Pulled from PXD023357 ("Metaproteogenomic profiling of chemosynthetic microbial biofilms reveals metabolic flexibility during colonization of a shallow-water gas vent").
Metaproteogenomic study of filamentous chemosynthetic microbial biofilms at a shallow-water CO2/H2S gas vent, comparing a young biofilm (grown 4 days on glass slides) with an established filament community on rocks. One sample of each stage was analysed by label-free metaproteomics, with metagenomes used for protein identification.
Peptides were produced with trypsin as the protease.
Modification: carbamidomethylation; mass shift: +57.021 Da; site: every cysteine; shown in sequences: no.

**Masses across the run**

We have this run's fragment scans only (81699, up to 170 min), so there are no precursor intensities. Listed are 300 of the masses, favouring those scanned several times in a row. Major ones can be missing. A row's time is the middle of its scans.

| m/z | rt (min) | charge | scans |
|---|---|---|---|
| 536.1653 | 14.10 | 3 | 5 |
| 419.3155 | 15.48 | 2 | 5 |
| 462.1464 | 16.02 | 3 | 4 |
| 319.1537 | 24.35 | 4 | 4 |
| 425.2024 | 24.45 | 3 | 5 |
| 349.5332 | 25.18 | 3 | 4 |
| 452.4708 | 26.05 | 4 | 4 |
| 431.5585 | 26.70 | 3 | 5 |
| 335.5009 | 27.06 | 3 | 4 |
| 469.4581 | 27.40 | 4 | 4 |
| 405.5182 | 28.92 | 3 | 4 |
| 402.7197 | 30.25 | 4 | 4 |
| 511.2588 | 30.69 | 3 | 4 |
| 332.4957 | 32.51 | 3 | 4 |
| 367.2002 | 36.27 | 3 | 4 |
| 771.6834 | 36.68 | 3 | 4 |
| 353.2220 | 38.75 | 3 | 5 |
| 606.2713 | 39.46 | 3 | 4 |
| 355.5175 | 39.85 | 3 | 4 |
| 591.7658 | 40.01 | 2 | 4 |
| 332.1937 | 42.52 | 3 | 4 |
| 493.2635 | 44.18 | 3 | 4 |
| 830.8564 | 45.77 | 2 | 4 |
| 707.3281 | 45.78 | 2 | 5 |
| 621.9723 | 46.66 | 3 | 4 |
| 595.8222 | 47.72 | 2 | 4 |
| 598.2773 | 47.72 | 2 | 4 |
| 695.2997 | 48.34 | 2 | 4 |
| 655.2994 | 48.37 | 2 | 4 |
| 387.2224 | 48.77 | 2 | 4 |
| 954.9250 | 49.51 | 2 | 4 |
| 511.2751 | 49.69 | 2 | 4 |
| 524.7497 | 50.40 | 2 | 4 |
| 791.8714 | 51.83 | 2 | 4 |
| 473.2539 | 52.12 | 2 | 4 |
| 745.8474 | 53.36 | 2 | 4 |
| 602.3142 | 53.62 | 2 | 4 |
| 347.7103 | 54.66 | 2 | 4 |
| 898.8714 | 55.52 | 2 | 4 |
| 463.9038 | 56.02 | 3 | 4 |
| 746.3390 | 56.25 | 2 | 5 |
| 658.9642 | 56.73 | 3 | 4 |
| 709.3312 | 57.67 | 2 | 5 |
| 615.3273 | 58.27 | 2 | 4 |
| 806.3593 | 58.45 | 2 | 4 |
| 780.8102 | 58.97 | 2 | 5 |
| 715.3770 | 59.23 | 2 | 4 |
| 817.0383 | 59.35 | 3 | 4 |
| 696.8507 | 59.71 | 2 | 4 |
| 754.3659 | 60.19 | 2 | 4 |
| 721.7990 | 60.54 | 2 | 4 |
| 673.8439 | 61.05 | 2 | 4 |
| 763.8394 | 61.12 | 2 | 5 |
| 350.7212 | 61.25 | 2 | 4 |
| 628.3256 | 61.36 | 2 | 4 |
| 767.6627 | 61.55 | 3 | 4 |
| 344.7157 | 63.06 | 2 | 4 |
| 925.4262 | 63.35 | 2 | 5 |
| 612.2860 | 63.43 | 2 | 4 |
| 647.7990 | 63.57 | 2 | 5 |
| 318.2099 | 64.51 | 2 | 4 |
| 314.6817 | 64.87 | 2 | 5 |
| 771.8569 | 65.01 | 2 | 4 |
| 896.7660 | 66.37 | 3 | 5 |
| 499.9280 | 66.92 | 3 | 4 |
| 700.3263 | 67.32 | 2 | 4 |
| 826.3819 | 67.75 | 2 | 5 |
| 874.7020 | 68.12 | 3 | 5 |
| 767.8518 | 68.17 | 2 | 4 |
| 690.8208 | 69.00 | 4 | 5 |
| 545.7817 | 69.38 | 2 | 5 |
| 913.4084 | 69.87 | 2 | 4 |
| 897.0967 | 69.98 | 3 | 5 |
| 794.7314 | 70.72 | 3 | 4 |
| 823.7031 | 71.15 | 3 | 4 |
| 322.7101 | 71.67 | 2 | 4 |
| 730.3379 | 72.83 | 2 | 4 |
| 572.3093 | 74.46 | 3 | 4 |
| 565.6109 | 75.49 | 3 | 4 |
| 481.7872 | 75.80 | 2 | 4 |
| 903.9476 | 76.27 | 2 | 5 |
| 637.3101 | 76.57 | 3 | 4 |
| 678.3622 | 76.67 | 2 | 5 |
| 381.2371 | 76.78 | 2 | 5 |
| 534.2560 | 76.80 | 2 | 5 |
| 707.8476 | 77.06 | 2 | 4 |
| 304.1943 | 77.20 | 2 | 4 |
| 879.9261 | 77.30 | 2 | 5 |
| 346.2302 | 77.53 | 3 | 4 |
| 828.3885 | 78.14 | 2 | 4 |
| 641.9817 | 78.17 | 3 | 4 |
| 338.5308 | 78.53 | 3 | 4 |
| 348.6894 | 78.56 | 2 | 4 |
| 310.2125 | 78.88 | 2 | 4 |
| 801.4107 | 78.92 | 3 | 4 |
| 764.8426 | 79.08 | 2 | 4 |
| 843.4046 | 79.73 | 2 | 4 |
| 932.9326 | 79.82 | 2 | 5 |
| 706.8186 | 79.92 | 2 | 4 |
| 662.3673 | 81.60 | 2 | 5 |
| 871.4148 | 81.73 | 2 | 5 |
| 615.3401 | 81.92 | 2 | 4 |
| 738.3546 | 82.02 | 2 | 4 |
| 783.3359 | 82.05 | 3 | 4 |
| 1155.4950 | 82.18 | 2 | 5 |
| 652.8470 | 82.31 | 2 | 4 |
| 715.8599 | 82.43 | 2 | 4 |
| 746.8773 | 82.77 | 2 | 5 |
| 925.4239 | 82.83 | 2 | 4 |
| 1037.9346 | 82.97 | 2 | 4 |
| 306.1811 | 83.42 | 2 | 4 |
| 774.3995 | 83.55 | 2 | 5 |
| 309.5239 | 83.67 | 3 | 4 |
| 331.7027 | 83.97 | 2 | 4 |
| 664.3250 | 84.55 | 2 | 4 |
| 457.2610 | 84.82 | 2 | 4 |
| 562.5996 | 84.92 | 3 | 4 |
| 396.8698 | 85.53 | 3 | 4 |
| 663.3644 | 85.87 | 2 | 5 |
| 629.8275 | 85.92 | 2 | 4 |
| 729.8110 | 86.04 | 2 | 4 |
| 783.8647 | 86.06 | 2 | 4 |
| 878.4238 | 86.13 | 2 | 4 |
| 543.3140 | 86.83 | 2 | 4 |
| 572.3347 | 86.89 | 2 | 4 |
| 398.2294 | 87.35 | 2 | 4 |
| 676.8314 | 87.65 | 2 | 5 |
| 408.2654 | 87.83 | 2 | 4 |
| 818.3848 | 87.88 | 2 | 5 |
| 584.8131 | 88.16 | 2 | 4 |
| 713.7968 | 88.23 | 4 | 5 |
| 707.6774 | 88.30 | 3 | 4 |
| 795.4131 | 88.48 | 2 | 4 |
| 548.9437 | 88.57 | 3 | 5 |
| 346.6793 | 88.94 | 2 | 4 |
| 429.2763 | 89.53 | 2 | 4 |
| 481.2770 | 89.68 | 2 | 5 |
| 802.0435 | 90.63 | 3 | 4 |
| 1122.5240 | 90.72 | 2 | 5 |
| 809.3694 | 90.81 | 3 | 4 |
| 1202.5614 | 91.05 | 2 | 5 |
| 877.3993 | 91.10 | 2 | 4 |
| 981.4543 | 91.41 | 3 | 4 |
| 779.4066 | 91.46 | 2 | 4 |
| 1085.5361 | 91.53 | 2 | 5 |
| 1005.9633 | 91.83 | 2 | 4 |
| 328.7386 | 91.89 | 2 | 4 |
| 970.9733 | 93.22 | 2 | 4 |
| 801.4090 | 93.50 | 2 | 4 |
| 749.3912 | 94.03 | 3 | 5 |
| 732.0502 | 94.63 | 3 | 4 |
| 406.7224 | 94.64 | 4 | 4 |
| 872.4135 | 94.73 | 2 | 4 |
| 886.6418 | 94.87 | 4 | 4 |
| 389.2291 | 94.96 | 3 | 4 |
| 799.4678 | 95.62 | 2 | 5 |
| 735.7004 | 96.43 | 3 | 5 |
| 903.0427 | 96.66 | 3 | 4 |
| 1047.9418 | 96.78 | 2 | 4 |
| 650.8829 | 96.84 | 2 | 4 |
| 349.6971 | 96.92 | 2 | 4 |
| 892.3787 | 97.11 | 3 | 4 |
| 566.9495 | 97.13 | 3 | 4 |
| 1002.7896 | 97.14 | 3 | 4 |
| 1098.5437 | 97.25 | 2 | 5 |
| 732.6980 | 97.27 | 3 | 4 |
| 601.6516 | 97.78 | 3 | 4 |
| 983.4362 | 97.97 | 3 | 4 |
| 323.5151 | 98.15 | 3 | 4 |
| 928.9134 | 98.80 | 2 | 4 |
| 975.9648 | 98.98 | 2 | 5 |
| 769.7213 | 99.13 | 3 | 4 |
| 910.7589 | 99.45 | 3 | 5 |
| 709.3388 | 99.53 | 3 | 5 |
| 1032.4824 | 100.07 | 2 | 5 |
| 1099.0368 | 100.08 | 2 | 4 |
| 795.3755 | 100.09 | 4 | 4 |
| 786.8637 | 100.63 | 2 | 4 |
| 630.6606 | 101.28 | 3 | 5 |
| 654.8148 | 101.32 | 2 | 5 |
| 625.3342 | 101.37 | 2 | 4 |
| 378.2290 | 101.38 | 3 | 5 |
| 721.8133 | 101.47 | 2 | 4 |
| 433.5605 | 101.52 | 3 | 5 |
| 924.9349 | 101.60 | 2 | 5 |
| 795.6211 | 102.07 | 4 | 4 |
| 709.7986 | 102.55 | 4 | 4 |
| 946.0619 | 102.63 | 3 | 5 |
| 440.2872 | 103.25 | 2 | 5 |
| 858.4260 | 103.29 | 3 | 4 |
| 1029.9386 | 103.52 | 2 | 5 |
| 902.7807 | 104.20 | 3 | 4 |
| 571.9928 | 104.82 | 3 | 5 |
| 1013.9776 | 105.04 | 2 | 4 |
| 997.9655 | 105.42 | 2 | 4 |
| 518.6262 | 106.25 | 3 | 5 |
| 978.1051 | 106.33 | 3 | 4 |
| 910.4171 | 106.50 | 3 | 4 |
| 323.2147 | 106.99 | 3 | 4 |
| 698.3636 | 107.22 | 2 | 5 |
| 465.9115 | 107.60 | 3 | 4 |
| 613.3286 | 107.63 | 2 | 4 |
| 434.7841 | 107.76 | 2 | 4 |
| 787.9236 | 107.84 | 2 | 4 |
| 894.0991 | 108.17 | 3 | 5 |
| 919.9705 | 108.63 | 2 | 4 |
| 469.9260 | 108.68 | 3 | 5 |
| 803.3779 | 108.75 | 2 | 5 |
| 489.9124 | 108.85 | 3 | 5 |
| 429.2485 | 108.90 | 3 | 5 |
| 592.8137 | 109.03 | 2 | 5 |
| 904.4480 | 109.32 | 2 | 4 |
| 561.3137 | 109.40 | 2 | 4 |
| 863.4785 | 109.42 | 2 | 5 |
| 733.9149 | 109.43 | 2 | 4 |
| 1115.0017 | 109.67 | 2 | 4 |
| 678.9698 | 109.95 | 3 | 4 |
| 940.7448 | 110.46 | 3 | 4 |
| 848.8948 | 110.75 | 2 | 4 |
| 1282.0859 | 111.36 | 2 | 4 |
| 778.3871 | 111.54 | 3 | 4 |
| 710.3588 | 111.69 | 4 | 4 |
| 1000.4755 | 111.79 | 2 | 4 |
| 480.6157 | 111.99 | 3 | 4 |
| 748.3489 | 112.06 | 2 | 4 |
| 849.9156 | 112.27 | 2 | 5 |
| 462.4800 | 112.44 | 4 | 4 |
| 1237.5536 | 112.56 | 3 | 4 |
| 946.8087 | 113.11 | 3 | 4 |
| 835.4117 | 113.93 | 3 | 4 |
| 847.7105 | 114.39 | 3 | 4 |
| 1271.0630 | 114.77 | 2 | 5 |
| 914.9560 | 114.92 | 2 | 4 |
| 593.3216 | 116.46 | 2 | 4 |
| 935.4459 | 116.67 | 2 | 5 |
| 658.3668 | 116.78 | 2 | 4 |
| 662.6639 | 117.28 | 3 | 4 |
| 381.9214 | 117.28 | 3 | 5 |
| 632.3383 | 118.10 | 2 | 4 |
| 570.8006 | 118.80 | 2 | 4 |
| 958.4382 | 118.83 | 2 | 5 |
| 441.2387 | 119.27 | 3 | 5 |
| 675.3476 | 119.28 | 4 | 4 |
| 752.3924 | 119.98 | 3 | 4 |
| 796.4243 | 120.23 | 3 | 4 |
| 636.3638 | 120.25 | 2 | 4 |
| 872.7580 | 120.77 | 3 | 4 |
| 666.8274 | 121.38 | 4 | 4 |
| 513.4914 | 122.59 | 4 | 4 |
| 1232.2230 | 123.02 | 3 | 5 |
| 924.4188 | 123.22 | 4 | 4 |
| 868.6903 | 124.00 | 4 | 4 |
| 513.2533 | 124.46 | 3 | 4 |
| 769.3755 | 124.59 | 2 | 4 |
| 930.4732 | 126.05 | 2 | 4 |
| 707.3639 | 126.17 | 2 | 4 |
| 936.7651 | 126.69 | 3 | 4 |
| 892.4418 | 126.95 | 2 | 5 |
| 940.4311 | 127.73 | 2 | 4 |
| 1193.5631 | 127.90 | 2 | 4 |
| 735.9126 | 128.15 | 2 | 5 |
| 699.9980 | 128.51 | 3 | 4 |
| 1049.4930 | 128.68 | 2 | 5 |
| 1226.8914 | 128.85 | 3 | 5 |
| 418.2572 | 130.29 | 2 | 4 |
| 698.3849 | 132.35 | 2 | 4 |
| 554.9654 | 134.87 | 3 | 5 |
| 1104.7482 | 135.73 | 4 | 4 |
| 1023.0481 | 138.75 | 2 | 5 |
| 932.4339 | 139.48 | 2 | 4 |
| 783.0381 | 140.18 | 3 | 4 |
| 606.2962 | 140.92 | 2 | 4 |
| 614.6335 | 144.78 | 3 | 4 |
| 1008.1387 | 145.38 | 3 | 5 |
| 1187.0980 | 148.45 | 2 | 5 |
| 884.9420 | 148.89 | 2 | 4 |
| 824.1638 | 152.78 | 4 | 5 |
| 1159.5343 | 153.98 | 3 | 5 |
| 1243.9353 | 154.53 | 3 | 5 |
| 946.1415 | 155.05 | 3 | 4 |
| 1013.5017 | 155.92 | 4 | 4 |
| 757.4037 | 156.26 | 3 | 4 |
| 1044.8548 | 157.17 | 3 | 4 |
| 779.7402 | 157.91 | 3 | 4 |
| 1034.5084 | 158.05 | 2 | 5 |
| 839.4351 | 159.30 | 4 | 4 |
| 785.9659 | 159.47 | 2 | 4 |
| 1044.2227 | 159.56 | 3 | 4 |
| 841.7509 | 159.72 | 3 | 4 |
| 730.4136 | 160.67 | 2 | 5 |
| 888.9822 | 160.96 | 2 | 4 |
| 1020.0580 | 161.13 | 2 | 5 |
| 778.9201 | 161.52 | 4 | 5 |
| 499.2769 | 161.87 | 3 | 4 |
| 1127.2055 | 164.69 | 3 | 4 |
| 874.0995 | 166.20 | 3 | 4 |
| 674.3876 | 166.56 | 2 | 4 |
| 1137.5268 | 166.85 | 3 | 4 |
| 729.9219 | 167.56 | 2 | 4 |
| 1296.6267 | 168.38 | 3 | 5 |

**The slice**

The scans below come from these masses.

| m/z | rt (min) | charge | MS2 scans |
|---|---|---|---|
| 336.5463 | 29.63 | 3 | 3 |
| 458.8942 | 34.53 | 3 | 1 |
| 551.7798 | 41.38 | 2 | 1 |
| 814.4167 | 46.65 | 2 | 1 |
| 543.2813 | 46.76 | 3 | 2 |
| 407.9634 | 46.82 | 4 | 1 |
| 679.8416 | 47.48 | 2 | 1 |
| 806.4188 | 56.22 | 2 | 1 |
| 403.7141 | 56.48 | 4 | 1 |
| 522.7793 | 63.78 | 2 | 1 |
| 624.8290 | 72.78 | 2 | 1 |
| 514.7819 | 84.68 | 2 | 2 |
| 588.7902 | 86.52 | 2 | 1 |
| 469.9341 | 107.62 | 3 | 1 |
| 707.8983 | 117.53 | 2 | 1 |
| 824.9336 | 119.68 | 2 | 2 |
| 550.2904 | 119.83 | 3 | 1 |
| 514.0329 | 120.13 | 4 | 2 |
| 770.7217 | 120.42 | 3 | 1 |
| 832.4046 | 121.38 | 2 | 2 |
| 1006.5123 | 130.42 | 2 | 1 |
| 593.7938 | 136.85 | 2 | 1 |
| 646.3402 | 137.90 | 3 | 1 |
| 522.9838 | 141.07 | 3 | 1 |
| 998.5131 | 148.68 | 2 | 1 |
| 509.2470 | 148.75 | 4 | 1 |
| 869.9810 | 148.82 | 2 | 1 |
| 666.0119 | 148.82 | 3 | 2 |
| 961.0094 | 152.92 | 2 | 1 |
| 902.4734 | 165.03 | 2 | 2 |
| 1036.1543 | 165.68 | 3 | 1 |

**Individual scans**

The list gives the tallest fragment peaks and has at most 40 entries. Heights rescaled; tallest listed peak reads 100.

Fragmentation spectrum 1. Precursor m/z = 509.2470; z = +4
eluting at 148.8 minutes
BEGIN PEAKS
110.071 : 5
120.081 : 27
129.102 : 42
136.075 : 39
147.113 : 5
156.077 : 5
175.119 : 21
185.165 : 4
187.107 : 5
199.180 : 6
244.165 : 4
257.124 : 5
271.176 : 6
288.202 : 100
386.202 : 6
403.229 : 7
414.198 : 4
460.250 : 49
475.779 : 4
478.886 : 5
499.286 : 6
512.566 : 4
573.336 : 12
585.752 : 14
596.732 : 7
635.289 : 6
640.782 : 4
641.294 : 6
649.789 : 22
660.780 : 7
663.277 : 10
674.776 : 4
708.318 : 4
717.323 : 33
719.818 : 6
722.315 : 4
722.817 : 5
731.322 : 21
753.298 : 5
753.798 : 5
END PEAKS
Best hit: IKADAPLSEMFGYIGDLR with a calcium ion in place of two protons (+37.947 Da) (unlocalised)
Est. probability: 90%
Fragment ions: 120.081 is F immonium, 136.075 is Y immonium, 175.119 is y1, 271.176 is y2-17, 288.202 is y2, 386.202 is y3-17, 403.229 is y3, 460.250 is y4, 499.286 is b5, 573.336 is y5, 640.782 is b12-18^2+, 649.789 is b12^2+, 663.277 is y11^2+, 719.818 is y12^2+, 722.315 is b13-18^2+, 722.817 is b13-18^2+ M+1, 731.322 is b13^2+

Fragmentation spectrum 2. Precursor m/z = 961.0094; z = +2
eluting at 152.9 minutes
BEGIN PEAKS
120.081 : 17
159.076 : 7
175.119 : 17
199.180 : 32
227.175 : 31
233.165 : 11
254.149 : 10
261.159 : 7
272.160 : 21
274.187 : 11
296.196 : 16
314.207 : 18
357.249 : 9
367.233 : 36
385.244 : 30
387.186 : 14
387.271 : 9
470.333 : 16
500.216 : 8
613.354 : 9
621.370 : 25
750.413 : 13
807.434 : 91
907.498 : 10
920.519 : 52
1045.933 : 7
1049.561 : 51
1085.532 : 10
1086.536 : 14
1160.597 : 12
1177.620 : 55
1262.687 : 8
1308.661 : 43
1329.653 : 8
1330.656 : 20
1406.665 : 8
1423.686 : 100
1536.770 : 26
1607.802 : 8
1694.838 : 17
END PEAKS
Best hit: LLSAIDMQEIGESFIVR
Est. probability: 99%
Fragment ions: 120.081 is F immonium, 159.076 is int SA, 175.119 is y1, 199.180 is a2, 227.175 is b2, 233.165 is int FI-28, 254.149 is int LSA-18, 261.159 is int FI, 272.160 is int LSA, 274.187 is y2, 296.196 is b3-18, 314.207 is b3, 357.249 is a4, 367.233 is b4-18, 385.244 is b4, 387.186 is int SAID, 387.271 is y3, 613.354 is b6, 621.370 is y5, 750.413 is y6, 807.434 is y7, 920.519 is y8, 1049.561 is y9, 1160.597 is y10-17, 1177.620 is y10, 1308.661 is y11, 1406.665 is y12-17, 1423.686 is y12, 1536.770 is y13, 1607.802 is y14, 1694.838 is y15

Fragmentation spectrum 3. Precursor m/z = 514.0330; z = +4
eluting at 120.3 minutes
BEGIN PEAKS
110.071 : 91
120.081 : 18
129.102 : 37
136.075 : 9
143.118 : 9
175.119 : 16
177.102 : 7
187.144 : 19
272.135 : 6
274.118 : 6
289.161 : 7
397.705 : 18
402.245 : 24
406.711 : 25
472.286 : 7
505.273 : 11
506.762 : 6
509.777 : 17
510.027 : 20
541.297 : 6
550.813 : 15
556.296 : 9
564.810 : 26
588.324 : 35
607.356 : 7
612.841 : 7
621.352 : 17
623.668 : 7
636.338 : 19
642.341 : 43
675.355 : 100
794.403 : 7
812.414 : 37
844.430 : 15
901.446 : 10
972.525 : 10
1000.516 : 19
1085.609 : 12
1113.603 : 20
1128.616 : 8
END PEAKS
Best hit: KGFTLRPGDGVIHSWLNR
Est. probability: 99%
Fragment ions: 110.071 is H immonium, 120.081 is F immonium, 175.119 is y1, 272.135 is y2-17, 274.118 is int SW, 289.161 is y2, 397.705 is y6-18^2+, 402.245 is y3, 406.711 is y6^2+, 506.762 is b10-17^2+, 509.777 is parent-17^4+, 510.027 is parent-17^4+ M+1, 541.297 is y9^2+, 556.296 is b11-17^2+, 564.810 is b11^2+, 588.324 is y4, 612.841 is b12-17^2+, 621.352 is b12^2+, 642.341 is y17^3+, 675.355 is y5, 794.403 is y6-18, 812.414 is y6, 972.525 is b9, 1128.616 is b11

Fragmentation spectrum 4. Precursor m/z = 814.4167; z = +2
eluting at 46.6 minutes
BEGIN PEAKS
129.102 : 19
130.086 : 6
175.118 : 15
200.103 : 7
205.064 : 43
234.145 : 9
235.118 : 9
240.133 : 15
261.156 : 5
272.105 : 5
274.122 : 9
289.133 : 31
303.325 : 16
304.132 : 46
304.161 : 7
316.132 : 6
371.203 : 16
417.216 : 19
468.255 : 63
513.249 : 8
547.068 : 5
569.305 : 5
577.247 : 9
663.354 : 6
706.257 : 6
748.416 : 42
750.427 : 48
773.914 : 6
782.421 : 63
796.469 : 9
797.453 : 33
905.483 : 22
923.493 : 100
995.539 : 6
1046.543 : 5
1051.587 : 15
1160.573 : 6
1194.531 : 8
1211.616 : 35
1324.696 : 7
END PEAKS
Best hit: GM(+15.99)VLCKPGSITPHSK
Est. probability: 99%
Fragment ions: 129.102 is y1-18, 130.086 is y1-17, 205.064 is b2, 234.145 is y2, 235.118 is int PH, 240.133 is b3-64, 274.122 is int LC, 289.133 is int CK, 304.132 is b3, 371.203 is y3, 417.216 is b4, 468.255 is y4, 513.249 is b5-64, 569.305 is y5, 577.247 is b5, 782.421 is parent-64^2+, 905.483 is y9-18, 923.493 is y9, 995.539 is b10-64, 1051.587 is y10, 1160.573 is b11, 1211.616 is y11, 1324.696 is y12

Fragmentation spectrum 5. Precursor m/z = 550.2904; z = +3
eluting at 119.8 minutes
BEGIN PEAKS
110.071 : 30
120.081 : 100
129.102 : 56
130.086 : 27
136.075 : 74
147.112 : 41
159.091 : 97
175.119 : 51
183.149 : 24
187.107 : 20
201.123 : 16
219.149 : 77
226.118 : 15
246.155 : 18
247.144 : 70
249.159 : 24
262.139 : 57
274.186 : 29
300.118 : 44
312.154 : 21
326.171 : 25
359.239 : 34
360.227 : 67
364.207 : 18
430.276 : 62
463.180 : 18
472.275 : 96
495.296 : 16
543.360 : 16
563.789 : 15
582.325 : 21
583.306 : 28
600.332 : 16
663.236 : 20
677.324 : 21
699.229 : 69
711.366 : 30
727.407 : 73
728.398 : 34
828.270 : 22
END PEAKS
Best hit: FVLYPSDVQQPIDK
Est. probability: 99%
Fragment ions: 120.081 is F immonium, 129.102 is y1-18, 130.086 is y1-17, 136.075 is Y immonium, 147.112 is y1, 219.149 is a2, 226.118 is int QP, 247.144 is b2, 262.139 is y2, 300.118 is int PSD, 326.171 is int PID, 360.227 is b3, 463.180 is int YPSD, 472.275 is y4, 563.789 is y10^2+, 582.325 is y5-18, 583.306 is y5-17, 600.332 is y5, 711.366 is y6-17, 728.398 is y6

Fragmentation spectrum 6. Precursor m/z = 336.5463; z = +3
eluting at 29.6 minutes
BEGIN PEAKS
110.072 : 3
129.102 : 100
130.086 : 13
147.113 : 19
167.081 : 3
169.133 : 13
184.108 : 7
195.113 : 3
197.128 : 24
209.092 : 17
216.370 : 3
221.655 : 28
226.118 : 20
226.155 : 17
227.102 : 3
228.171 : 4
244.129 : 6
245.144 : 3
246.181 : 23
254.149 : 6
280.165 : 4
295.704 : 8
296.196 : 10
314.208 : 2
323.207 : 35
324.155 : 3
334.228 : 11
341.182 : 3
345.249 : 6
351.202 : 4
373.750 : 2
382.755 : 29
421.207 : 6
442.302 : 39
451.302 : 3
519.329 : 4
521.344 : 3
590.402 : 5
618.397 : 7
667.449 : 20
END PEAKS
Best hit: PPKKDPVVK
Est. probability: 45%
Competing matches: PPKKDVPVK (prob. 30%)
Fragment ions (top candidate): 129.102 is y1-18, 130.086 is y1-17, 147.113 is y1, 195.113 is b2, 221.655 is y4^2+, 226.155 is b4^2+, 228.171 is y2-18, 246.181 is y2, 296.196 is int PVV, 323.207 is b3, 341.182 is int KDP, 345.249 is y3, 442.302 is y4, 451.302 is b4

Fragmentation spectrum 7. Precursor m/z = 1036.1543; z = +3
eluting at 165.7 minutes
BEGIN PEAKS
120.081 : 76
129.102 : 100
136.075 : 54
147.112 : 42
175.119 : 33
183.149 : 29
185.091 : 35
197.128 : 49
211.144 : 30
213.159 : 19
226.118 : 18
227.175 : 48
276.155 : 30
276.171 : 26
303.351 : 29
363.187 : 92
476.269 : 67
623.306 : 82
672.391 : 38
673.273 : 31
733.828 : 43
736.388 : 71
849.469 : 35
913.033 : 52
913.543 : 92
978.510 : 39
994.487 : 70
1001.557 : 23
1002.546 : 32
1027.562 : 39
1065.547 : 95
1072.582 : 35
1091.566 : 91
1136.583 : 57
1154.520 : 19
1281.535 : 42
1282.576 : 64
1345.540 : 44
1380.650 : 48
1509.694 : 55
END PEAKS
Best hit: FKIEGDFVCGATTIEN(+0.98)EESELLM(+15.99)LSEK
Est. probability: 90%
Fragment ions: 120.081 is F immonium, 129.102 is y1-18, 147.112 is y1, 276.155 is y2, 276.171 is b2, 363.187 is y3, 476.269 is y4, 623.306 is y5, 672.391 is y6-64, 736.388 is y6, 849.469 is y7, 978.510 is y8, 1065.547 is y9

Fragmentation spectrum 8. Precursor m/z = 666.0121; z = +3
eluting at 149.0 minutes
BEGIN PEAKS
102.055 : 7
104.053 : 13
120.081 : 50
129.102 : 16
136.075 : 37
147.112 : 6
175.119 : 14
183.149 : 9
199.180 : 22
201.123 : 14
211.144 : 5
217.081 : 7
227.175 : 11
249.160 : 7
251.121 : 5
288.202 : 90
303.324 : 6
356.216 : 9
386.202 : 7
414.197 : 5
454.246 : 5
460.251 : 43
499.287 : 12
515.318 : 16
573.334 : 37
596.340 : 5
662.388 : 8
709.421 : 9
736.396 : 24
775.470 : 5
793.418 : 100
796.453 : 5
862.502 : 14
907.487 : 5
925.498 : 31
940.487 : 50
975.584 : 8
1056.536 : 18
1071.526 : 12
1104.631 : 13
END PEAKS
Compared with scan 1, the neutral mass is about 37.94 Da lighter. Shared peaks include that scan's b5, y1, y2, y4 and y5.
Best hit: IKADAPLSEMFGYIGDLR
Est. probability: 99%
Fragment ions: 102.055 is E immonium, 104.053 is M immonium, 120.081 is F immonium, 136.075 is Y immonium, 175.119 is y1, 183.149 is int PL-28, 201.123 is int LS, 211.144 is int PL, 217.081 is int SE, 288.202 is y2, 386.202 is y3-17, 454.246 is b9-18^2+, 460.251 is y4, 499.287 is b5, 573.334 is y5, 596.340 is b6, 709.421 is b7, 736.396 is y6, 793.418 is y7, 796.453 is b8, 907.487 is b9-18, 925.498 is b9, 940.487 is y8, 1056.536 is b10, 1071.526 is y9

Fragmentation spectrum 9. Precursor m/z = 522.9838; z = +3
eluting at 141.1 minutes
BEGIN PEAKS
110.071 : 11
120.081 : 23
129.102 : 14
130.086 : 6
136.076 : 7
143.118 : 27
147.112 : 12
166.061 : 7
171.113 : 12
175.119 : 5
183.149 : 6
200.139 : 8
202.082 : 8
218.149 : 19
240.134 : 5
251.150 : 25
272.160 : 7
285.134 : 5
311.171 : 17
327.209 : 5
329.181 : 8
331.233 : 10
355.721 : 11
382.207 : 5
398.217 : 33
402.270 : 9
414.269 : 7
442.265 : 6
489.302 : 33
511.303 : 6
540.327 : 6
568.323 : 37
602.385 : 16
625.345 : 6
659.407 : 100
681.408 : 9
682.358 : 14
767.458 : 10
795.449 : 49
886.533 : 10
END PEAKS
Best hit: IHFIGIGGIGLSALAK
Est. probability: 99%
Fragment ions: 110.071 is H immonium, 120.081 is F immonium, 129.102 is y1-18, 130.086 is y1-17, 143.118 is int IG-28, 147.112 is y1, 171.113 is int IG, 200.139 is y2-18, 218.149 is y2, 251.150 is b2, 272.160 is int LSA, 285.134 is int HF, 329.181 is int GLSA, 331.233 is y3, 398.217 is b3, 402.270 is y4, 489.302 is y5, 511.303 is b4, 540.327 is a5, 568.323 is b5, 602.385 is y6, 659.407 is y7, 681.408 is b6, 767.458 is a8, 795.449 is b8, 886.533 is y10

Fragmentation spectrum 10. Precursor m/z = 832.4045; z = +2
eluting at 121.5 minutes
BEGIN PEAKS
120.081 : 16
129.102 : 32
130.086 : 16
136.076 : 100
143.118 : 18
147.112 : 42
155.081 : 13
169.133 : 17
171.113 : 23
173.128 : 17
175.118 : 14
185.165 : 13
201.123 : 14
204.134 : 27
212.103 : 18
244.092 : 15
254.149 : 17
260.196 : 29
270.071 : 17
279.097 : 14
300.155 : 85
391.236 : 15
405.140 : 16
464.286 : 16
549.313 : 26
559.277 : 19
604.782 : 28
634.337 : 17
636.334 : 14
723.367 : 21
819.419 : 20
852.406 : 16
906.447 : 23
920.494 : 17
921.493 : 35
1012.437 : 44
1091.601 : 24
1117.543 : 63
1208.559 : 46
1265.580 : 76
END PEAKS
Best hit: ADIVGPVCESGDFLGK
Est. probability: 99%
Fragment ions: 120.081 is F immonium, 129.102 is y1-18, 130.086 is y1-17, 143.118 is int LG-28, 147.112 is y1, 155.081 is int GP, 171.113 is int LG, 204.134 is y2, 254.149 is int VGP, 300.155 is b3, 464.286 is y4, 604.782 is y11^2+, 636.334 is y6, 723.367 is y7, 852.406 is y8, 1012.437 is y9, 1208.559 is y11, 1265.580 is y12

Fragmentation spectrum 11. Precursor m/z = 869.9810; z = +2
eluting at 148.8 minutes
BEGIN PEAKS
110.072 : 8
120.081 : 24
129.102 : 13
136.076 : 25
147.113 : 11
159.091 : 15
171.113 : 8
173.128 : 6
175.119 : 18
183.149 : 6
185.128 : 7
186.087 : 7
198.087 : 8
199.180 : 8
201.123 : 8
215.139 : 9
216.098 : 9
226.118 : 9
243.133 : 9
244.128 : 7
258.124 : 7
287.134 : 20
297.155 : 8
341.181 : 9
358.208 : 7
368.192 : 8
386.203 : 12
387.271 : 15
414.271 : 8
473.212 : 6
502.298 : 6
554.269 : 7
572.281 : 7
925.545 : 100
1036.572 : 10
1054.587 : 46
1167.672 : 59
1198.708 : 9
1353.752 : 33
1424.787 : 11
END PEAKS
Best hit: VGSAAWLEPNLVDVLR
Est. probability: 99%
Fragment ions: 129.102 is a2, 159.091 is W immonium, 175.119 is y1, 198.087 is int GSA-18, 215.139 is int LE-28, 216.098 is int GSA, 226.118 is b3-18, 243.133 is int LE, 244.128 is b3, 258.124 is int AW, 287.134 is int GSAA, 297.155 is b4-18, 358.208 is a5, 368.192 is b5-18, 386.203 is b5, 387.271 is y3, 502.298 is y4, 554.269 is b6-18, 572.281 is b6, 925.545 is y8, 1036.572 is y9-18, 1054.587 is y9, 1167.672 is y10, 1353.752 is y11, 1424.787 is y12

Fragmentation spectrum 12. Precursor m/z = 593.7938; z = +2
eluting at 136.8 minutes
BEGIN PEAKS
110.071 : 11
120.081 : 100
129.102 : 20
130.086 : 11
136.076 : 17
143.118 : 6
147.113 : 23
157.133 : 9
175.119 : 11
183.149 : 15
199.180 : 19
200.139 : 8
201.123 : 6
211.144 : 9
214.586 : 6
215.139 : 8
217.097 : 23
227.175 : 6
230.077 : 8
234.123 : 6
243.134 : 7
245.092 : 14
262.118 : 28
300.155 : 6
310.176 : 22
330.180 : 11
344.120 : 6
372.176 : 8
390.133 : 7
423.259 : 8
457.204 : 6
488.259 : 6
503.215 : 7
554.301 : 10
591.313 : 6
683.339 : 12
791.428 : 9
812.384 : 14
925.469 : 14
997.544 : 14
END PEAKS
Best hit: FNLEEMLYK
Est. probability: 99%
Fragment ions: 120.081 is F immonium, 129.102 is y1-18, 130.086 is y1-17, 136.076 is Y immonium, 147.113 is y1, 215.139 is int LE-28, 234.123 is a2, 243.134 is int LE, 245.092 is b2-17, 262.118 is b2, 310.176 is y2, 372.176 is int LEE, 390.133 is int EEM, 423.259 is y3, 503.215 is int LEEM, 554.301 is y4, 683.339 is y5, 812.384 is y6, 925.469 is y7

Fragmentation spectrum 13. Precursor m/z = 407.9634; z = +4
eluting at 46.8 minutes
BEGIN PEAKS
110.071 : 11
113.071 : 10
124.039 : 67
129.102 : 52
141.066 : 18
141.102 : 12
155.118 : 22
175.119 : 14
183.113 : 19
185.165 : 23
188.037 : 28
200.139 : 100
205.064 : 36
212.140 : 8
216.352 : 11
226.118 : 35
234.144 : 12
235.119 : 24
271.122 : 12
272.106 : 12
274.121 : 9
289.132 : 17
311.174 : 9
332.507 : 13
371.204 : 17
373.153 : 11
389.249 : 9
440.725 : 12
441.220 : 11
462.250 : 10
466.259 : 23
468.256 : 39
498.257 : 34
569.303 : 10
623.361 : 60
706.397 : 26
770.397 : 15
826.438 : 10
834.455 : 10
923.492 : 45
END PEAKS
Best hit: GM(+15.99)VLCKPGSITPHSK selected as M+1
Est. probability: 99%
Fragment ions: 110.071 is H immonium, 129.102 is y1-18, 141.066 is b2-64, 205.064 is b2, 226.118 is y4-17^2+, 234.144 is y2, 371.204 is y3, 462.250 is y9^2+, 468.256 is y4, 569.303 is y5, 826.438 is y8, 923.492 is y9

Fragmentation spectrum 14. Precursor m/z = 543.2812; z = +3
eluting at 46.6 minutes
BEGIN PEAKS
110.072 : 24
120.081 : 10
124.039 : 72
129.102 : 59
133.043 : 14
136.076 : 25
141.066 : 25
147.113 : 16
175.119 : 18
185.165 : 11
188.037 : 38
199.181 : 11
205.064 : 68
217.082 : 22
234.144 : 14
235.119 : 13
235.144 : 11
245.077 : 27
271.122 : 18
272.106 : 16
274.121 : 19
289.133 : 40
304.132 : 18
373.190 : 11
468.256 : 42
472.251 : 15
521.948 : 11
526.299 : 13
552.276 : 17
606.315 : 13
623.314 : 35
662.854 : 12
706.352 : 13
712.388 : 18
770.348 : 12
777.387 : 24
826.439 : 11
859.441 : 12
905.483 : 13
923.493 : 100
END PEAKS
Same neutral mass as scan 4, at another charge and at about the same time. Shared peaks include that scan's b2, b3, y2, y4 and y9.
Best hit: GM(+15.99)VLCKPGSITPHSK
Est. probability: 99%
Fragment ions: 110.072 is H immonium, 129.102 is y1-18, 133.043 is C(cam) immonium, 141.066 is b2-64, 147.113 is y1, 205.064 is b2, 234.144 is y2, 235.119 is int PH, 274.121 is int LC, 289.133 is int CK, 304.132 is b3, 373.190 is int VLC, 468.256 is y4, 521.948 is parent-64^3+, 526.299 is y10^2+, 552.276 is y5-17, 606.315 is y11^2+, 662.854 is y12^2+, 712.388 is y13^2+, 777.387 is y14-17^2+, 826.439 is y8, 905.483 is y9-18, 923.493 is y9

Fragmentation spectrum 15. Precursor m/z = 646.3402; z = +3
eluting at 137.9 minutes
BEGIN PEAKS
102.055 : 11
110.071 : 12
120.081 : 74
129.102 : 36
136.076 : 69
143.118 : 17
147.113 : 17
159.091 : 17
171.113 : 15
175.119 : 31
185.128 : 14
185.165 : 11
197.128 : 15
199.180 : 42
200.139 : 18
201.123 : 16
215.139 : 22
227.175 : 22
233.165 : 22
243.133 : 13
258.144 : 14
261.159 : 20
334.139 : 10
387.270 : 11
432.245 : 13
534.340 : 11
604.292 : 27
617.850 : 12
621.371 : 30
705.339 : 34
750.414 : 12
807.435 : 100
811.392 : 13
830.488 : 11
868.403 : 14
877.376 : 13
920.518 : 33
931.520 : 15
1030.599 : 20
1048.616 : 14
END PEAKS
Relative to scan 2, the neutral mass is about 15.99 Da heavier. The peaks in common include that scan's b2, y1, y3, y5, y6, y7 and y8.
Best hit: LLSAIDM(+15.99)QEIGESFIVR
Est. probability: 99%
Fragment ions: 102.055 is E immonium, 120.081 is F immonium, 175.119 is y1, 199.180 is a2, 227.175 is b2, 387.270 is y3, 534.340 is y4, 621.371 is y5, 750.414 is y6, 807.435 is y7, 920.518 is y8

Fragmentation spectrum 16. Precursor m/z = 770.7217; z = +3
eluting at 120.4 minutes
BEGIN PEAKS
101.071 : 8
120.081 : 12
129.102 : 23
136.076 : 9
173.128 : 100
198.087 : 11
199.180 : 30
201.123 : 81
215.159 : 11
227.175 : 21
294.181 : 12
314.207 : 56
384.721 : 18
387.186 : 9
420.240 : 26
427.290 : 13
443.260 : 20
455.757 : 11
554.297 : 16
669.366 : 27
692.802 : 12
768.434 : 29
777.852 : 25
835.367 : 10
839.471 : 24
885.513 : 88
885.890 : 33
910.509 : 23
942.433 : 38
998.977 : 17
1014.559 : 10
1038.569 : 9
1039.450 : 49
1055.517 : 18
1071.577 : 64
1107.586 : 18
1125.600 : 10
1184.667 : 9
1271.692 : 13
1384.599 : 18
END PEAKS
Best hit: TVLIITDGIGCKPDSTCNAFK
Est. probability: 90%
Fragment ions: 120.081 is F immonium, 129.102 is y1-18, 173.128 is a2, 199.180 is int LI-28, 201.123 is b2, 227.175 is int LI, 294.181 is y2, 314.207 is b3, 387.186 is int ITDG, 427.290 is b4, 692.802 is y12^2+, 777.852 is y14^2+, 835.367 is y15^2+, 885.890 is y16^2+, 942.433 is y17^2+, 998.977 is y18^2+, 1039.450 is y9, 1055.517 is y19^2+, 1125.600 is b11-18, 1271.692 is b12, 1384.599 is y12

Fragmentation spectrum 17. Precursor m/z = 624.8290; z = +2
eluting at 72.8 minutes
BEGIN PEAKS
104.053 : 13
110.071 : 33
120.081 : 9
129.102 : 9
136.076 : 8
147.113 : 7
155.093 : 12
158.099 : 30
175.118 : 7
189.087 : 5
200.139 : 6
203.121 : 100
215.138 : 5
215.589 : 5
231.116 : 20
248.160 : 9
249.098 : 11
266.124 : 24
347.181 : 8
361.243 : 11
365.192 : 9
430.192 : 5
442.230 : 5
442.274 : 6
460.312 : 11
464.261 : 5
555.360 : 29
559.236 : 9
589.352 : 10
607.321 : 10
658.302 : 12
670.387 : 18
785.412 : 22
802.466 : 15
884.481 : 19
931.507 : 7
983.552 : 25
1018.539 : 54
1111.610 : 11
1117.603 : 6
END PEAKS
Best hit: MVSENVEVITK
Est. probability: 99%
Fragment ions: 104.053 is M immonium, 129.102 is y1-18, 147.113 is y1, 203.121 is a2, 215.138 is int IT, 231.116 is b2, 248.160 is y2, 361.243 is y3, 430.192 is int VSEN, 442.230 is int NVEV, 460.312 is y4, 589.352 is y5, 802.466 is y7, 931.507 is y8, 1018.539 is y9, 1117.603 is y10

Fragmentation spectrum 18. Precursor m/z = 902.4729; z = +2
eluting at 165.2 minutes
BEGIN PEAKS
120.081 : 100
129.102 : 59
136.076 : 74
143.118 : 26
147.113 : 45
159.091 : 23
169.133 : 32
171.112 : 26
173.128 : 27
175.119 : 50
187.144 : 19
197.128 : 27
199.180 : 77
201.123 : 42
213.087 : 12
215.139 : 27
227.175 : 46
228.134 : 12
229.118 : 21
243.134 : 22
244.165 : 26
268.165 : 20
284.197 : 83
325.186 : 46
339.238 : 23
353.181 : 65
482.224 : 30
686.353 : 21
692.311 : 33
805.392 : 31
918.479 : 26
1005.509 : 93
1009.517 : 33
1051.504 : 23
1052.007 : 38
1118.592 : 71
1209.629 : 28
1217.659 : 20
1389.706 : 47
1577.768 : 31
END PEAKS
Best hit: ILGMGDVLSLIED(+14.02)AESK
Est. probability: 45%
Competing matches: ILGMGDVLSLIEDAE(+14.02)SK (prob. 20%); ILGMGDVLSLIE(+14.02)DAESK (prob. 20%)
Fragment ions (top candidate): 129.102 is y1-18, 143.118 is int LG-28, 147.113 is y1, 171.112 is int LG, 173.128 is int LS-28, 199.180 is a2, 201.123 is int LS, 215.139 is int IE-28, 227.175 is b2, 243.134 is int IE, 284.197 is b3, 686.353 is b7, 692.311 is y6, 805.392 is y7, 918.479 is y8, 1005.509 is y9, 1118.592 is y10, 1217.659 is y11, 1389.706 is y13, 1577.768 is y15

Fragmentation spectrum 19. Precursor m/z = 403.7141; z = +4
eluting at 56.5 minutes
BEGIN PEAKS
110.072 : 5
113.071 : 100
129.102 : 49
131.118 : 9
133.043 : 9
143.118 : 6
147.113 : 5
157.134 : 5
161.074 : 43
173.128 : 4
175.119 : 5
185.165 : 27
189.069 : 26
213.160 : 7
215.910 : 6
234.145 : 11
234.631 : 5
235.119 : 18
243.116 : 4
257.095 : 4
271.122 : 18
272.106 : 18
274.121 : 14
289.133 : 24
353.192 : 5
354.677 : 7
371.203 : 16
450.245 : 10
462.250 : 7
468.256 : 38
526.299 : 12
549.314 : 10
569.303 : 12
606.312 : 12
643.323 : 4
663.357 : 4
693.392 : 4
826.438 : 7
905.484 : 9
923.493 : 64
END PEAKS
Relative to scan 4, the neutral mass is about 15.99 Da lighter. The peaks in common include that scan's y2, y3, y4, y5 and y9. Shifted by that mass: scan 4's b2 to 189.069.
Best hit: GMVLCKPGSITPHSK
Est. probability: 99%
Fragment ions: 110.072 is H immonium, 129.102 is y1-18, 133.043 is C(cam) immonium, 147.113 is y1, 161.074 is a2, 185.165 is int VL-28, 189.069 is b2, 213.160 is int VL, 234.145 is y2, 234.631 is y4^2+, 235.119 is int PH, 274.121 is int LC, 289.133 is int CK, 353.192 is y3-18, 371.203 is y3, 450.245 is y4-18, 462.250 is y9^2+, 468.256 is y4, 526.299 is y10^2+, 569.303 is y5, 606.312 is y11^2+, 826.438 is y8, 905.484 is y9-18, 923.493 is y9

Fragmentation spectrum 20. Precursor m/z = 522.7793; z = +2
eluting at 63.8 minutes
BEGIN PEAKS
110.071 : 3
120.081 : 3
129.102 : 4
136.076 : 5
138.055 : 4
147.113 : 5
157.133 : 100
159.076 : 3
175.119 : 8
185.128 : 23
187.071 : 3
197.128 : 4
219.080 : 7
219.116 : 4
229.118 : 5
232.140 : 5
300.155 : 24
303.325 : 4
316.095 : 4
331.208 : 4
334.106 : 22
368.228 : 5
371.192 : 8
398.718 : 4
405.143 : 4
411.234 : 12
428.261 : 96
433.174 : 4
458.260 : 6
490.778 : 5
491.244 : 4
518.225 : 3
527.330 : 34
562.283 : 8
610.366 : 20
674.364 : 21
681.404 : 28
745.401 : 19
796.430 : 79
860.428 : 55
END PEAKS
Best hit: ALDAM(+15.99)VPVGR
Est. probability: 80%
Competing matches: AIDAM(+15.99)VPVGR (prob. 15%)
Fragment ions (top candidate): 157.133 is a2, 159.076 is int DA-28, 175.119 is y1, 185.128 is b2, 187.071 is int DA, 197.128 is int VP, 219.080 is int AM(+15.99), 229.118 is int LD, 232.140 is y2, 300.155 is b3, 331.208 is y3, 334.106 is int DAM(+15.99), 371.192 is b4, 411.234 is y4-17, 428.261 is y4, 433.174 is int DAM(+15.99)V, 490.778 is parent-64^2+, 518.225 is b5, 527.330 is y5, 610.366 is y6-64, 674.364 is y6, 681.404 is y7-64, 745.401 is y7, 796.430 is y8-64, 860.428 is y8

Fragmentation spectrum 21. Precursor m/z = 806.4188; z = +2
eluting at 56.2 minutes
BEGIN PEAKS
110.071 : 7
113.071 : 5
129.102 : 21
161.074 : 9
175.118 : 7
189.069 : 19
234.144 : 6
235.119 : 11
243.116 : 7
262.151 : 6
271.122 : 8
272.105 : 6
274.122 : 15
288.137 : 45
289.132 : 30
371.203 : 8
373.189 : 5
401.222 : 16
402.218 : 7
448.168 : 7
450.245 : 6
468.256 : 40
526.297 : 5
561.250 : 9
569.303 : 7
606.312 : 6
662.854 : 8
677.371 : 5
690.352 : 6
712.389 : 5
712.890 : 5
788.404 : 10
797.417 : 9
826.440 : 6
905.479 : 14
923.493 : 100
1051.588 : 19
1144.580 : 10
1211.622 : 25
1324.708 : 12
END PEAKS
The same neutral mass as scan 19, at another charge and at about the same time. Recurring here: that scan's y2, y3, y4, y5, y8, y9, y10^2+ and y11^2+.
Best hit: GMVLCKPGSITPHSK
Est. probability: 99%
Fragment ions: 110.071 is H immonium, 129.102 is y1-18, 161.074 is a2, 189.069 is b2, 234.144 is y2, 235.119 is int PH, 274.122 is int LC, 288.137 is b3, 289.132 is int CK, 371.203 is y3, 373.189 is int VLC, 401.222 is b4, 402.218 is int LCK, 450.245 is y4-18, 468.256 is y4, 526.297 is y10^2+, 561.250 is b5, 569.303 is y5, 606.312 is y11^2+, 662.854 is y12^2+, 712.389 is y13^2+, 712.890 is y13^2+ M+1, 797.417 is parent-18^2+, 826.440 is y8, 905.479 is y9-18, 923.493 is y9, 1051.588 is y10, 1144.580 is b11, 1211.622 is y11, 1324.708 is y12

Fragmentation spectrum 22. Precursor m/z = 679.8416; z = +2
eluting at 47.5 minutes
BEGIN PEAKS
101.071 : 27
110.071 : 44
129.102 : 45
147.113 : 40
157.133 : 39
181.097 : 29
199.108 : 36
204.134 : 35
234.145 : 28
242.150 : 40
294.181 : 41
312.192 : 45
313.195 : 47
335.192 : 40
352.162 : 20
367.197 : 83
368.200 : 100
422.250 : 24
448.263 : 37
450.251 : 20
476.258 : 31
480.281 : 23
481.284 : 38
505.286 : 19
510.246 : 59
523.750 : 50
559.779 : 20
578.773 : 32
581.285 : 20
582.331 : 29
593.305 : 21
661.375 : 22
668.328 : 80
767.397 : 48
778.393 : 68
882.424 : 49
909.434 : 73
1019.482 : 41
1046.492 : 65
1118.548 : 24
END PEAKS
Best hit: ALQHMSQLDTSK
Est. probability: 99%
Fragment ions: 101.071 is Q immonium, 110.071 is H immonium, 129.102 is y1-18, 147.113 is y1, 157.133 is a2, 234.145 is y2, 335.192 is y3, 422.250 is a4, 450.251 is b4, 510.246 is int LQHM, 523.750 is y9^2+, 578.773 is y10-18^2+, 581.285 is b5, 778.393 is y7, 909.434 is y8, 1046.492 is y9

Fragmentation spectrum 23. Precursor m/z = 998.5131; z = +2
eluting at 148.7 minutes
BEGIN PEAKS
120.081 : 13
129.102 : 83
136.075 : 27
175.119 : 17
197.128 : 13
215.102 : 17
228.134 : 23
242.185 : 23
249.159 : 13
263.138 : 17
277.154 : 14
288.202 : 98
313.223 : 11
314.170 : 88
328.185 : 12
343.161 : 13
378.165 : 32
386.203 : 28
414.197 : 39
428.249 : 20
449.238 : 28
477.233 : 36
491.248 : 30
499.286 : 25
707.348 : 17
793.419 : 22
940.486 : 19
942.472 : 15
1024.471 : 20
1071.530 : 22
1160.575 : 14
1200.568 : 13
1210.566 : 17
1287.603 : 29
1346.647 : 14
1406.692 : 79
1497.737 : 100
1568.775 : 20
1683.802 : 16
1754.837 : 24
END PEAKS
Same neutral mass as scan 8, at another charge and at about the same time. The peaks in common include scan 8's b5, y1, y2, y7, y8 and y9.
Best hit: IKADAPLSEMFGYIGDLR
Est. probability: 99%
Fragment ions: 120.081 is F immonium, 136.075 is Y immonium, 175.119 is y1, 242.185 is b2, 249.159 is int YI-28, 277.154 is int YI, 288.202 is y2, 313.223 is b3, 386.203 is y3-17, 428.249 is b4, 499.286 is b5, 793.419 is y7, 940.486 is y8, 1071.530 is y9, 1200.568 is y10, 1287.603 is y11, 1497.737 is y13, 1568.775 is y14, 1683.802 is y15, 1754.837 is y16

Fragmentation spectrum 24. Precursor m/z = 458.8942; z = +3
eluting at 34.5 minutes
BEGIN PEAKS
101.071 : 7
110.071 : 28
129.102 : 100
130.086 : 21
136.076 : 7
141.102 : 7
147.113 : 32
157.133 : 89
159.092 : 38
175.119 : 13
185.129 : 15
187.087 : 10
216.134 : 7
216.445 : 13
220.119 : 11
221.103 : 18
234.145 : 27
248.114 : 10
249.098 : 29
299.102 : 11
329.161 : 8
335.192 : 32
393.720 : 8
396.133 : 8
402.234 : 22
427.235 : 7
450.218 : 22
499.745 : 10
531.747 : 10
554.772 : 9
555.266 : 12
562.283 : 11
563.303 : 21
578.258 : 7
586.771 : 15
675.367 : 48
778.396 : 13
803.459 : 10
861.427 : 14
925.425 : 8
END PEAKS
Against scan 22, the neutral mass is about 15.99 Da heavier. Shared peaks include that scan's y1, y2, y3 and y7. Shifted by that mass, divided by the ion's charge: that scan's y8 to 925.425, y9^2+ to 531.747.
Best hit: ALQHM(+15.99)SQLDTSK
Est. probability: 99%
Fragment ions: 101.071 is Q immonium, 110.071 is H immonium, 129.102 is y1-18, 130.086 is y1-17, 147.113 is y1, 157.133 is a2, 185.129 is b2, 216.134 is y2-18, 234.145 is y2, 335.192 is y3, 450.218 is y4, 499.745 is y9-64^2+, 531.747 is y9^2+, 563.303 is y5, 586.771 is y10-18^2+, 778.396 is y7, 861.427 is y8-64, 925.425 is y8

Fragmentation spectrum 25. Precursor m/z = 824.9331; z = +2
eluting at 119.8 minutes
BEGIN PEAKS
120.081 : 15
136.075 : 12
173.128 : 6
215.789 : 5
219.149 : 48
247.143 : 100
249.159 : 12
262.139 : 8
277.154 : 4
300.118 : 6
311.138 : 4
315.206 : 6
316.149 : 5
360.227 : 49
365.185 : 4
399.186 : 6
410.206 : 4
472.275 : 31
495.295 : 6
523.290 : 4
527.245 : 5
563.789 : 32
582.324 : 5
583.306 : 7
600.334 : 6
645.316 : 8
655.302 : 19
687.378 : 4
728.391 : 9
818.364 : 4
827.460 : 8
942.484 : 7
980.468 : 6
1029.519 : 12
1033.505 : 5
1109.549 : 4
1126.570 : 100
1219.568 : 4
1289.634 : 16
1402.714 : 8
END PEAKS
The same neutral mass as scan 5, in a different charge state and at about the same time. Recurring here: that scan's b2, b3, y2, y4, y5, y6 and y10^2+.
Best hit: FVLYPSDVQQPIDK
Est. probability: 99%
Fragment ions: 120.081 is F immonium, 136.075 is Y immonium, 219.149 is a2, 247.143 is b2, 249.159 is int LY-28, 262.139 is y2, 277.154 is int LY, 300.118 is int PSD, 360.227 is b3, 399.186 is int PSDV, 472.275 is y4, 495.295 is a4, 523.290 is b4, 527.245 is int PSDVQ, 563.789 is y10^2+, 582.324 is y5-18, 583.306 is y5-17, 600.334 is y5, 645.316 is y11^2+, 655.302 is int PSDVQQ, 728.391 is y6, 827.460 is y7, 942.484 is y8, 1029.519 is y9, 1109.549 is y10-17, 1126.570 is y10, 1289.634 is y11, 1402.714 is y12

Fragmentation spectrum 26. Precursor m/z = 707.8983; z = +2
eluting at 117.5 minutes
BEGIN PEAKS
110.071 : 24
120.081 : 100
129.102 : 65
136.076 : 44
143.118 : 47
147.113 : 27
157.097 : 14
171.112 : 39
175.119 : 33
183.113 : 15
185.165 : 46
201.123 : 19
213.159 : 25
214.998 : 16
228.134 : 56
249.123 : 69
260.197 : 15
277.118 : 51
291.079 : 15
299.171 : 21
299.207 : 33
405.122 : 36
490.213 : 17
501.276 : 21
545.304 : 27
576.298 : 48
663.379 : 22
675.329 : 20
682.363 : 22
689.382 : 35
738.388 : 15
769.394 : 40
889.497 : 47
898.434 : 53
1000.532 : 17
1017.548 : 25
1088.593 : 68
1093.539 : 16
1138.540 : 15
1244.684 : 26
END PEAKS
Best hit: AVGVAQSLISNDLK
Est. probability: 99%
Fragment ions: 129.102 is y1-18, 143.118 is a2, 147.113 is y1, 171.112 is b2, 228.134 is b3, 260.197 is y2, 299.171 is int VAQ, 576.298 is y5, 663.379 is y13-18^2+, 689.382 is y6, 889.497 is y8, 1000.532 is y9-17, 1017.548 is y9, 1088.593 is y10, 1244.684 is y12

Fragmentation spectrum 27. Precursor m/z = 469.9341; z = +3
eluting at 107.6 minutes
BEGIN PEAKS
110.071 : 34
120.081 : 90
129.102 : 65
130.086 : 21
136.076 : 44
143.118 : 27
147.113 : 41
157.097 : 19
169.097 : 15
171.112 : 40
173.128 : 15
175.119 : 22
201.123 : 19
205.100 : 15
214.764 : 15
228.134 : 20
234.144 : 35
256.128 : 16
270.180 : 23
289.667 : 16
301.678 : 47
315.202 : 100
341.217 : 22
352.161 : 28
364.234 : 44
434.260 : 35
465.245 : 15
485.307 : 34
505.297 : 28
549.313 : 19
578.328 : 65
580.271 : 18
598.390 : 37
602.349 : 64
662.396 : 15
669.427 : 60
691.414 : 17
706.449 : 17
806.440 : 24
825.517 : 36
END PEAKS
Best hit: unknown

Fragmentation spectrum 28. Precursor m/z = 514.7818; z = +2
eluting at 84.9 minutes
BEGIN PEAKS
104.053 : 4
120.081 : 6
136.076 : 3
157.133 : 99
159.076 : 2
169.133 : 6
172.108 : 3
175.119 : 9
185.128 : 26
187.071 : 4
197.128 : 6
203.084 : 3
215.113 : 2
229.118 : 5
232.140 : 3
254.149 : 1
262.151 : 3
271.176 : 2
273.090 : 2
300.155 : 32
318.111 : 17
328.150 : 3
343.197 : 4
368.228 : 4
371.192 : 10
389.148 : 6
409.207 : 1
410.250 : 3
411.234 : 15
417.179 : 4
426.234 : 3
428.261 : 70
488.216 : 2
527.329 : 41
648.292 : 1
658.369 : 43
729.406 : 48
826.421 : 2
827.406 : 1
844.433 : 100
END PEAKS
Best hit: ALDAMVPVGR
Est. probability: 80%
Competing matches: AIDAMVPVGR (prob. 15%)
Fragment ions (top candidate): 104.053 is M immonium, 157.133 is a2, 159.076 is int DA-28, 169.133 is int VP-28, 175.119 is y1, 185.128 is b2, 187.071 is int DA, 197.128 is int VP, 203.084 is int AM, 215.113 is y2-17, 229.118 is int LD, 232.140 is y2, 254.149 is int PVG, 300.155 is b3, 318.111 is int DAM, 343.197 is a4, 371.192 is b4, 410.250 is y4-18, 411.234 is y4-17, 417.179 is int DAMV, 428.261 is y4, 527.329 is y5, 658.369 is y6, 729.406 is y7, 826.421 is y8-18, 827.406 is y8-17, 844.433 is y8

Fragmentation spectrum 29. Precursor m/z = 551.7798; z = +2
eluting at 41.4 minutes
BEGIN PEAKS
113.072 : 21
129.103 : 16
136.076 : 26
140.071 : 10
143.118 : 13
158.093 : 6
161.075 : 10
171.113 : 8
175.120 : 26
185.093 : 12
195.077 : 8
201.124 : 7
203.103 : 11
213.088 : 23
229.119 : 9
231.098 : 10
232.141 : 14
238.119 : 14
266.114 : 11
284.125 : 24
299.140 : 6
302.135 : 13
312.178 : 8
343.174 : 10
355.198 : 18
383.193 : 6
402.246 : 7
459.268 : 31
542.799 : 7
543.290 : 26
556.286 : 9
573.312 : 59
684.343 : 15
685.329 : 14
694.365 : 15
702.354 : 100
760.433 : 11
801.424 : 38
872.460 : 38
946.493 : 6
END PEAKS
Best hit: ETAVENGGIGR
Est. probability: 99%
Fragment ions: 143.118 is int AV-28, 158.093 is y1-17, 171.113 is int AV, 175.120 is y1, 201.124 is int VE-28, 203.103 is a2, 213.088 is b2-18, 229.119 is int VE, 231.098 is b2, 232.141 is y2, 284.125 is b3-18, 302.135 is b3, 383.193 is b4-18, 402.246 is y4, 459.268 is y5, 556.286 is y6-17, 573.312 is y6, 684.343 is y7-18, 685.329 is y7-17, 702.354 is y7, 801.424 is y8, 872.460 is y9

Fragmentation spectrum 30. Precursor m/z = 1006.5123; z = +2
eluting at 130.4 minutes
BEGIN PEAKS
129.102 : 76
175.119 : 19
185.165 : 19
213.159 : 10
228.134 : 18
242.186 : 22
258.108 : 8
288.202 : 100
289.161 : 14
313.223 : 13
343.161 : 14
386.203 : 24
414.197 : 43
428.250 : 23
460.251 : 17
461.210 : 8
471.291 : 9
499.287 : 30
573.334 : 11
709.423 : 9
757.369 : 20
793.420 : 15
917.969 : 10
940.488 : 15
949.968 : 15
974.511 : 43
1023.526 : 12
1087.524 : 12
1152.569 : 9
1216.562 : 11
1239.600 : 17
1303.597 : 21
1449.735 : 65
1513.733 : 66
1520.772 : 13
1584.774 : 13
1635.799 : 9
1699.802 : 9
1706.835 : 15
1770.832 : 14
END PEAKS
Compared with scan 8, this peptide measures about 16.00 Da heavier. Shared peaks include scan 8's b5, b7, y1, y2, y4, y5, y7 and y8. Shifted by that mass: scan 8's y9 to 1087.524.
Best hit: IKADAPLSEM(+15.99)FGYIGDLR
Est. probability: 99%
Fragment ions: 175.119 is y1, 242.186 is b2, 258.108 is int ADA, 288.202 is y2, 313.223 is b3, 386.203 is y3-17, 428.250 is b4, 460.251 is y4, 471.291 is a5, 499.287 is b5, 573.334 is y5, 709.423 is b7, 757.369 is y13^2+, 793.420 is y7, 917.969 is y17-64^2+, 940.488 is y8, 949.968 is y17^2+, 974.511 is parent-64^2+, 1023.526 is y9-64, 1087.524 is y9, 1152.569 is y10-64, 1216.562 is y10, 1239.600 is y11-64, 1303.597 is y11, 1449.735 is y13-64, 1513.733 is y13, 1520.772 is y14-64, 1584.774 is y14, 1635.799 is y15-64, 1699.802 is y15, 1706.835 is y16-64, 1770.832 is y16

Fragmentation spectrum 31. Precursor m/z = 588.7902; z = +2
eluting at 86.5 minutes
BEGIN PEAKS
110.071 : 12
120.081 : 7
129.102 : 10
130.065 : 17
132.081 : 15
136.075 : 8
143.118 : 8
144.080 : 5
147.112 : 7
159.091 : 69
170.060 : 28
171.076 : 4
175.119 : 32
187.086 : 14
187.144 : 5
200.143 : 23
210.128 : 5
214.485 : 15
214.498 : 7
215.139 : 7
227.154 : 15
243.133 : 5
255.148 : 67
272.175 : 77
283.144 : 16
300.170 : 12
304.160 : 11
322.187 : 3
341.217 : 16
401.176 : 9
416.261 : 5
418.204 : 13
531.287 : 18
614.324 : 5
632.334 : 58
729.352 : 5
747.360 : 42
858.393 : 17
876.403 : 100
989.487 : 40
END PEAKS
Best hit: WLEDTLNER selected as M+1
Est. probability: 99%
Fragment ions: 159.091 is W immonium, 175.119 is y1, 187.144 is int TL-28, 215.139 is int TL, 243.133 is int LE, 272.175 is a2, 300.170 is b2, 304.160 is y2, 401.176 is y3-17, 418.204 is y3, 531.287 is y4, 614.324 is y5-18, 632.334 is y5, 729.352 is y6-18, 747.360 is y6, 858.393 is y7-18, 876.403 is y7, 989.487 is y8

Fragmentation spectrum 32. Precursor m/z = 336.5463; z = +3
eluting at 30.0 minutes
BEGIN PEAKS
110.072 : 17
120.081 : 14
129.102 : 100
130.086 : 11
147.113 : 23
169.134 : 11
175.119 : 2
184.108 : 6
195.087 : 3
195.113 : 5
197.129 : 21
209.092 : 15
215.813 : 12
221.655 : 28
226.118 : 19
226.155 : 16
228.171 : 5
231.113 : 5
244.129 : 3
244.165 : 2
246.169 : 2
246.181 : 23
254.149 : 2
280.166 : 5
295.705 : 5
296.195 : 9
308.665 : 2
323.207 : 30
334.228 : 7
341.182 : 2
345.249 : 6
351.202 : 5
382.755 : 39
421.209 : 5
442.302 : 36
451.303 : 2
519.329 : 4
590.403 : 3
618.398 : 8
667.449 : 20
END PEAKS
Best hit: PPKKDVPVK
Est. probability: 55%
Competing matches: PPKKDPVVK (prob. 40%)
Fragment ions (top candidate): 129.102 is y1-18, 130.086 is y1-17, 147.113 is y1, 195.113 is b2, 221.655 is y4^2+, 226.155 is b4^2+, 228.171 is y2-18, 246.181 is y2, 296.195 is int VPV, 323.207 is b3, 442.302 is y4, 451.303 is b4

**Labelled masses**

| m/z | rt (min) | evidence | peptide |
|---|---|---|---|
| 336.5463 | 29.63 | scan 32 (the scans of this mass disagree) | PPKKDVPVK (uncertain) |
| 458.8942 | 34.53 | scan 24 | ALQHM(+15.99)SQLDTSK |
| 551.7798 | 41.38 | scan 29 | ETAVENGGIGR |
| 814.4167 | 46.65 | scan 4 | GM(+15.99)VLCKPGSITPHSK |
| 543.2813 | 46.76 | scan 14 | GM(+15.99)VLCKPGSITPHSK |
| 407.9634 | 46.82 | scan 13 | GM(+15.99)VLCKPGSITPHSK selected as M+1 |
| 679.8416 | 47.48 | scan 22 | ALQHMSQLDTSK |
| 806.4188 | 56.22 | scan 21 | GMVLCKPGSITPHSK |
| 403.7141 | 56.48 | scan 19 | GMVLCKPGSITPHSK |
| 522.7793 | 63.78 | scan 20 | ALDAM(+15.99)VPVGR (I or L uncertain) |
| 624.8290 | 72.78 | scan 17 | MVSENVEVITK |
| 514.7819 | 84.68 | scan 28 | ALDAMVPVGR (I or L uncertain) |
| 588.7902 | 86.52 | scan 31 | WLEDTLNER selected as M+1 |
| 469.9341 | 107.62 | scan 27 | not assigned |
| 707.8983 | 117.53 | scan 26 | AVGVAQSLISNDLK |
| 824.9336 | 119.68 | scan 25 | FVLYPSDVQQPIDK |
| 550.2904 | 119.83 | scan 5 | FVLYPSDVQQPIDK |
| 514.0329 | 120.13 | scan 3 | KGFTLRPGDGVIHSWLNR |
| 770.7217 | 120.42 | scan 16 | TVLIITDGIGCKPDSTCNAFK |
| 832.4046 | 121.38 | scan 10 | ADIVGPVCESGDFLGK |
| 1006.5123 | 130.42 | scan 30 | IKADAPLSEM(+15.99)FGYIGDLR |
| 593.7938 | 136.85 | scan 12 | FNLEEMLYK |
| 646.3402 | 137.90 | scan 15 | LLSAIDM(+15.99)QEIGESFIVR |
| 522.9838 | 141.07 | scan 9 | IHFIGIGGIGLSALAK |
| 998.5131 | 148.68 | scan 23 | IKADAPLSEMFGYIGDLR |
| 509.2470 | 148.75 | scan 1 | IKADAPLSEMFGYIGDLR with a calcium ion in place of two protons (+37.947 Da); the site is not settled |
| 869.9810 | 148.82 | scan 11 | VGSAAWLEPNLVDVLR |
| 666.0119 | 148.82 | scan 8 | IKADAPLSEMFGYIGDLR |
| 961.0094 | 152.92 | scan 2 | LLSAIDMQEIGESFIVR |
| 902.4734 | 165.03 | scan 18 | ILGMGDVLSLIED(+14.02)AESK (site uncertain) |
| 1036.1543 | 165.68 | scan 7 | FKIEGDFVCGATTIEN(+0.98)EESELLM(+15.99)LSEK |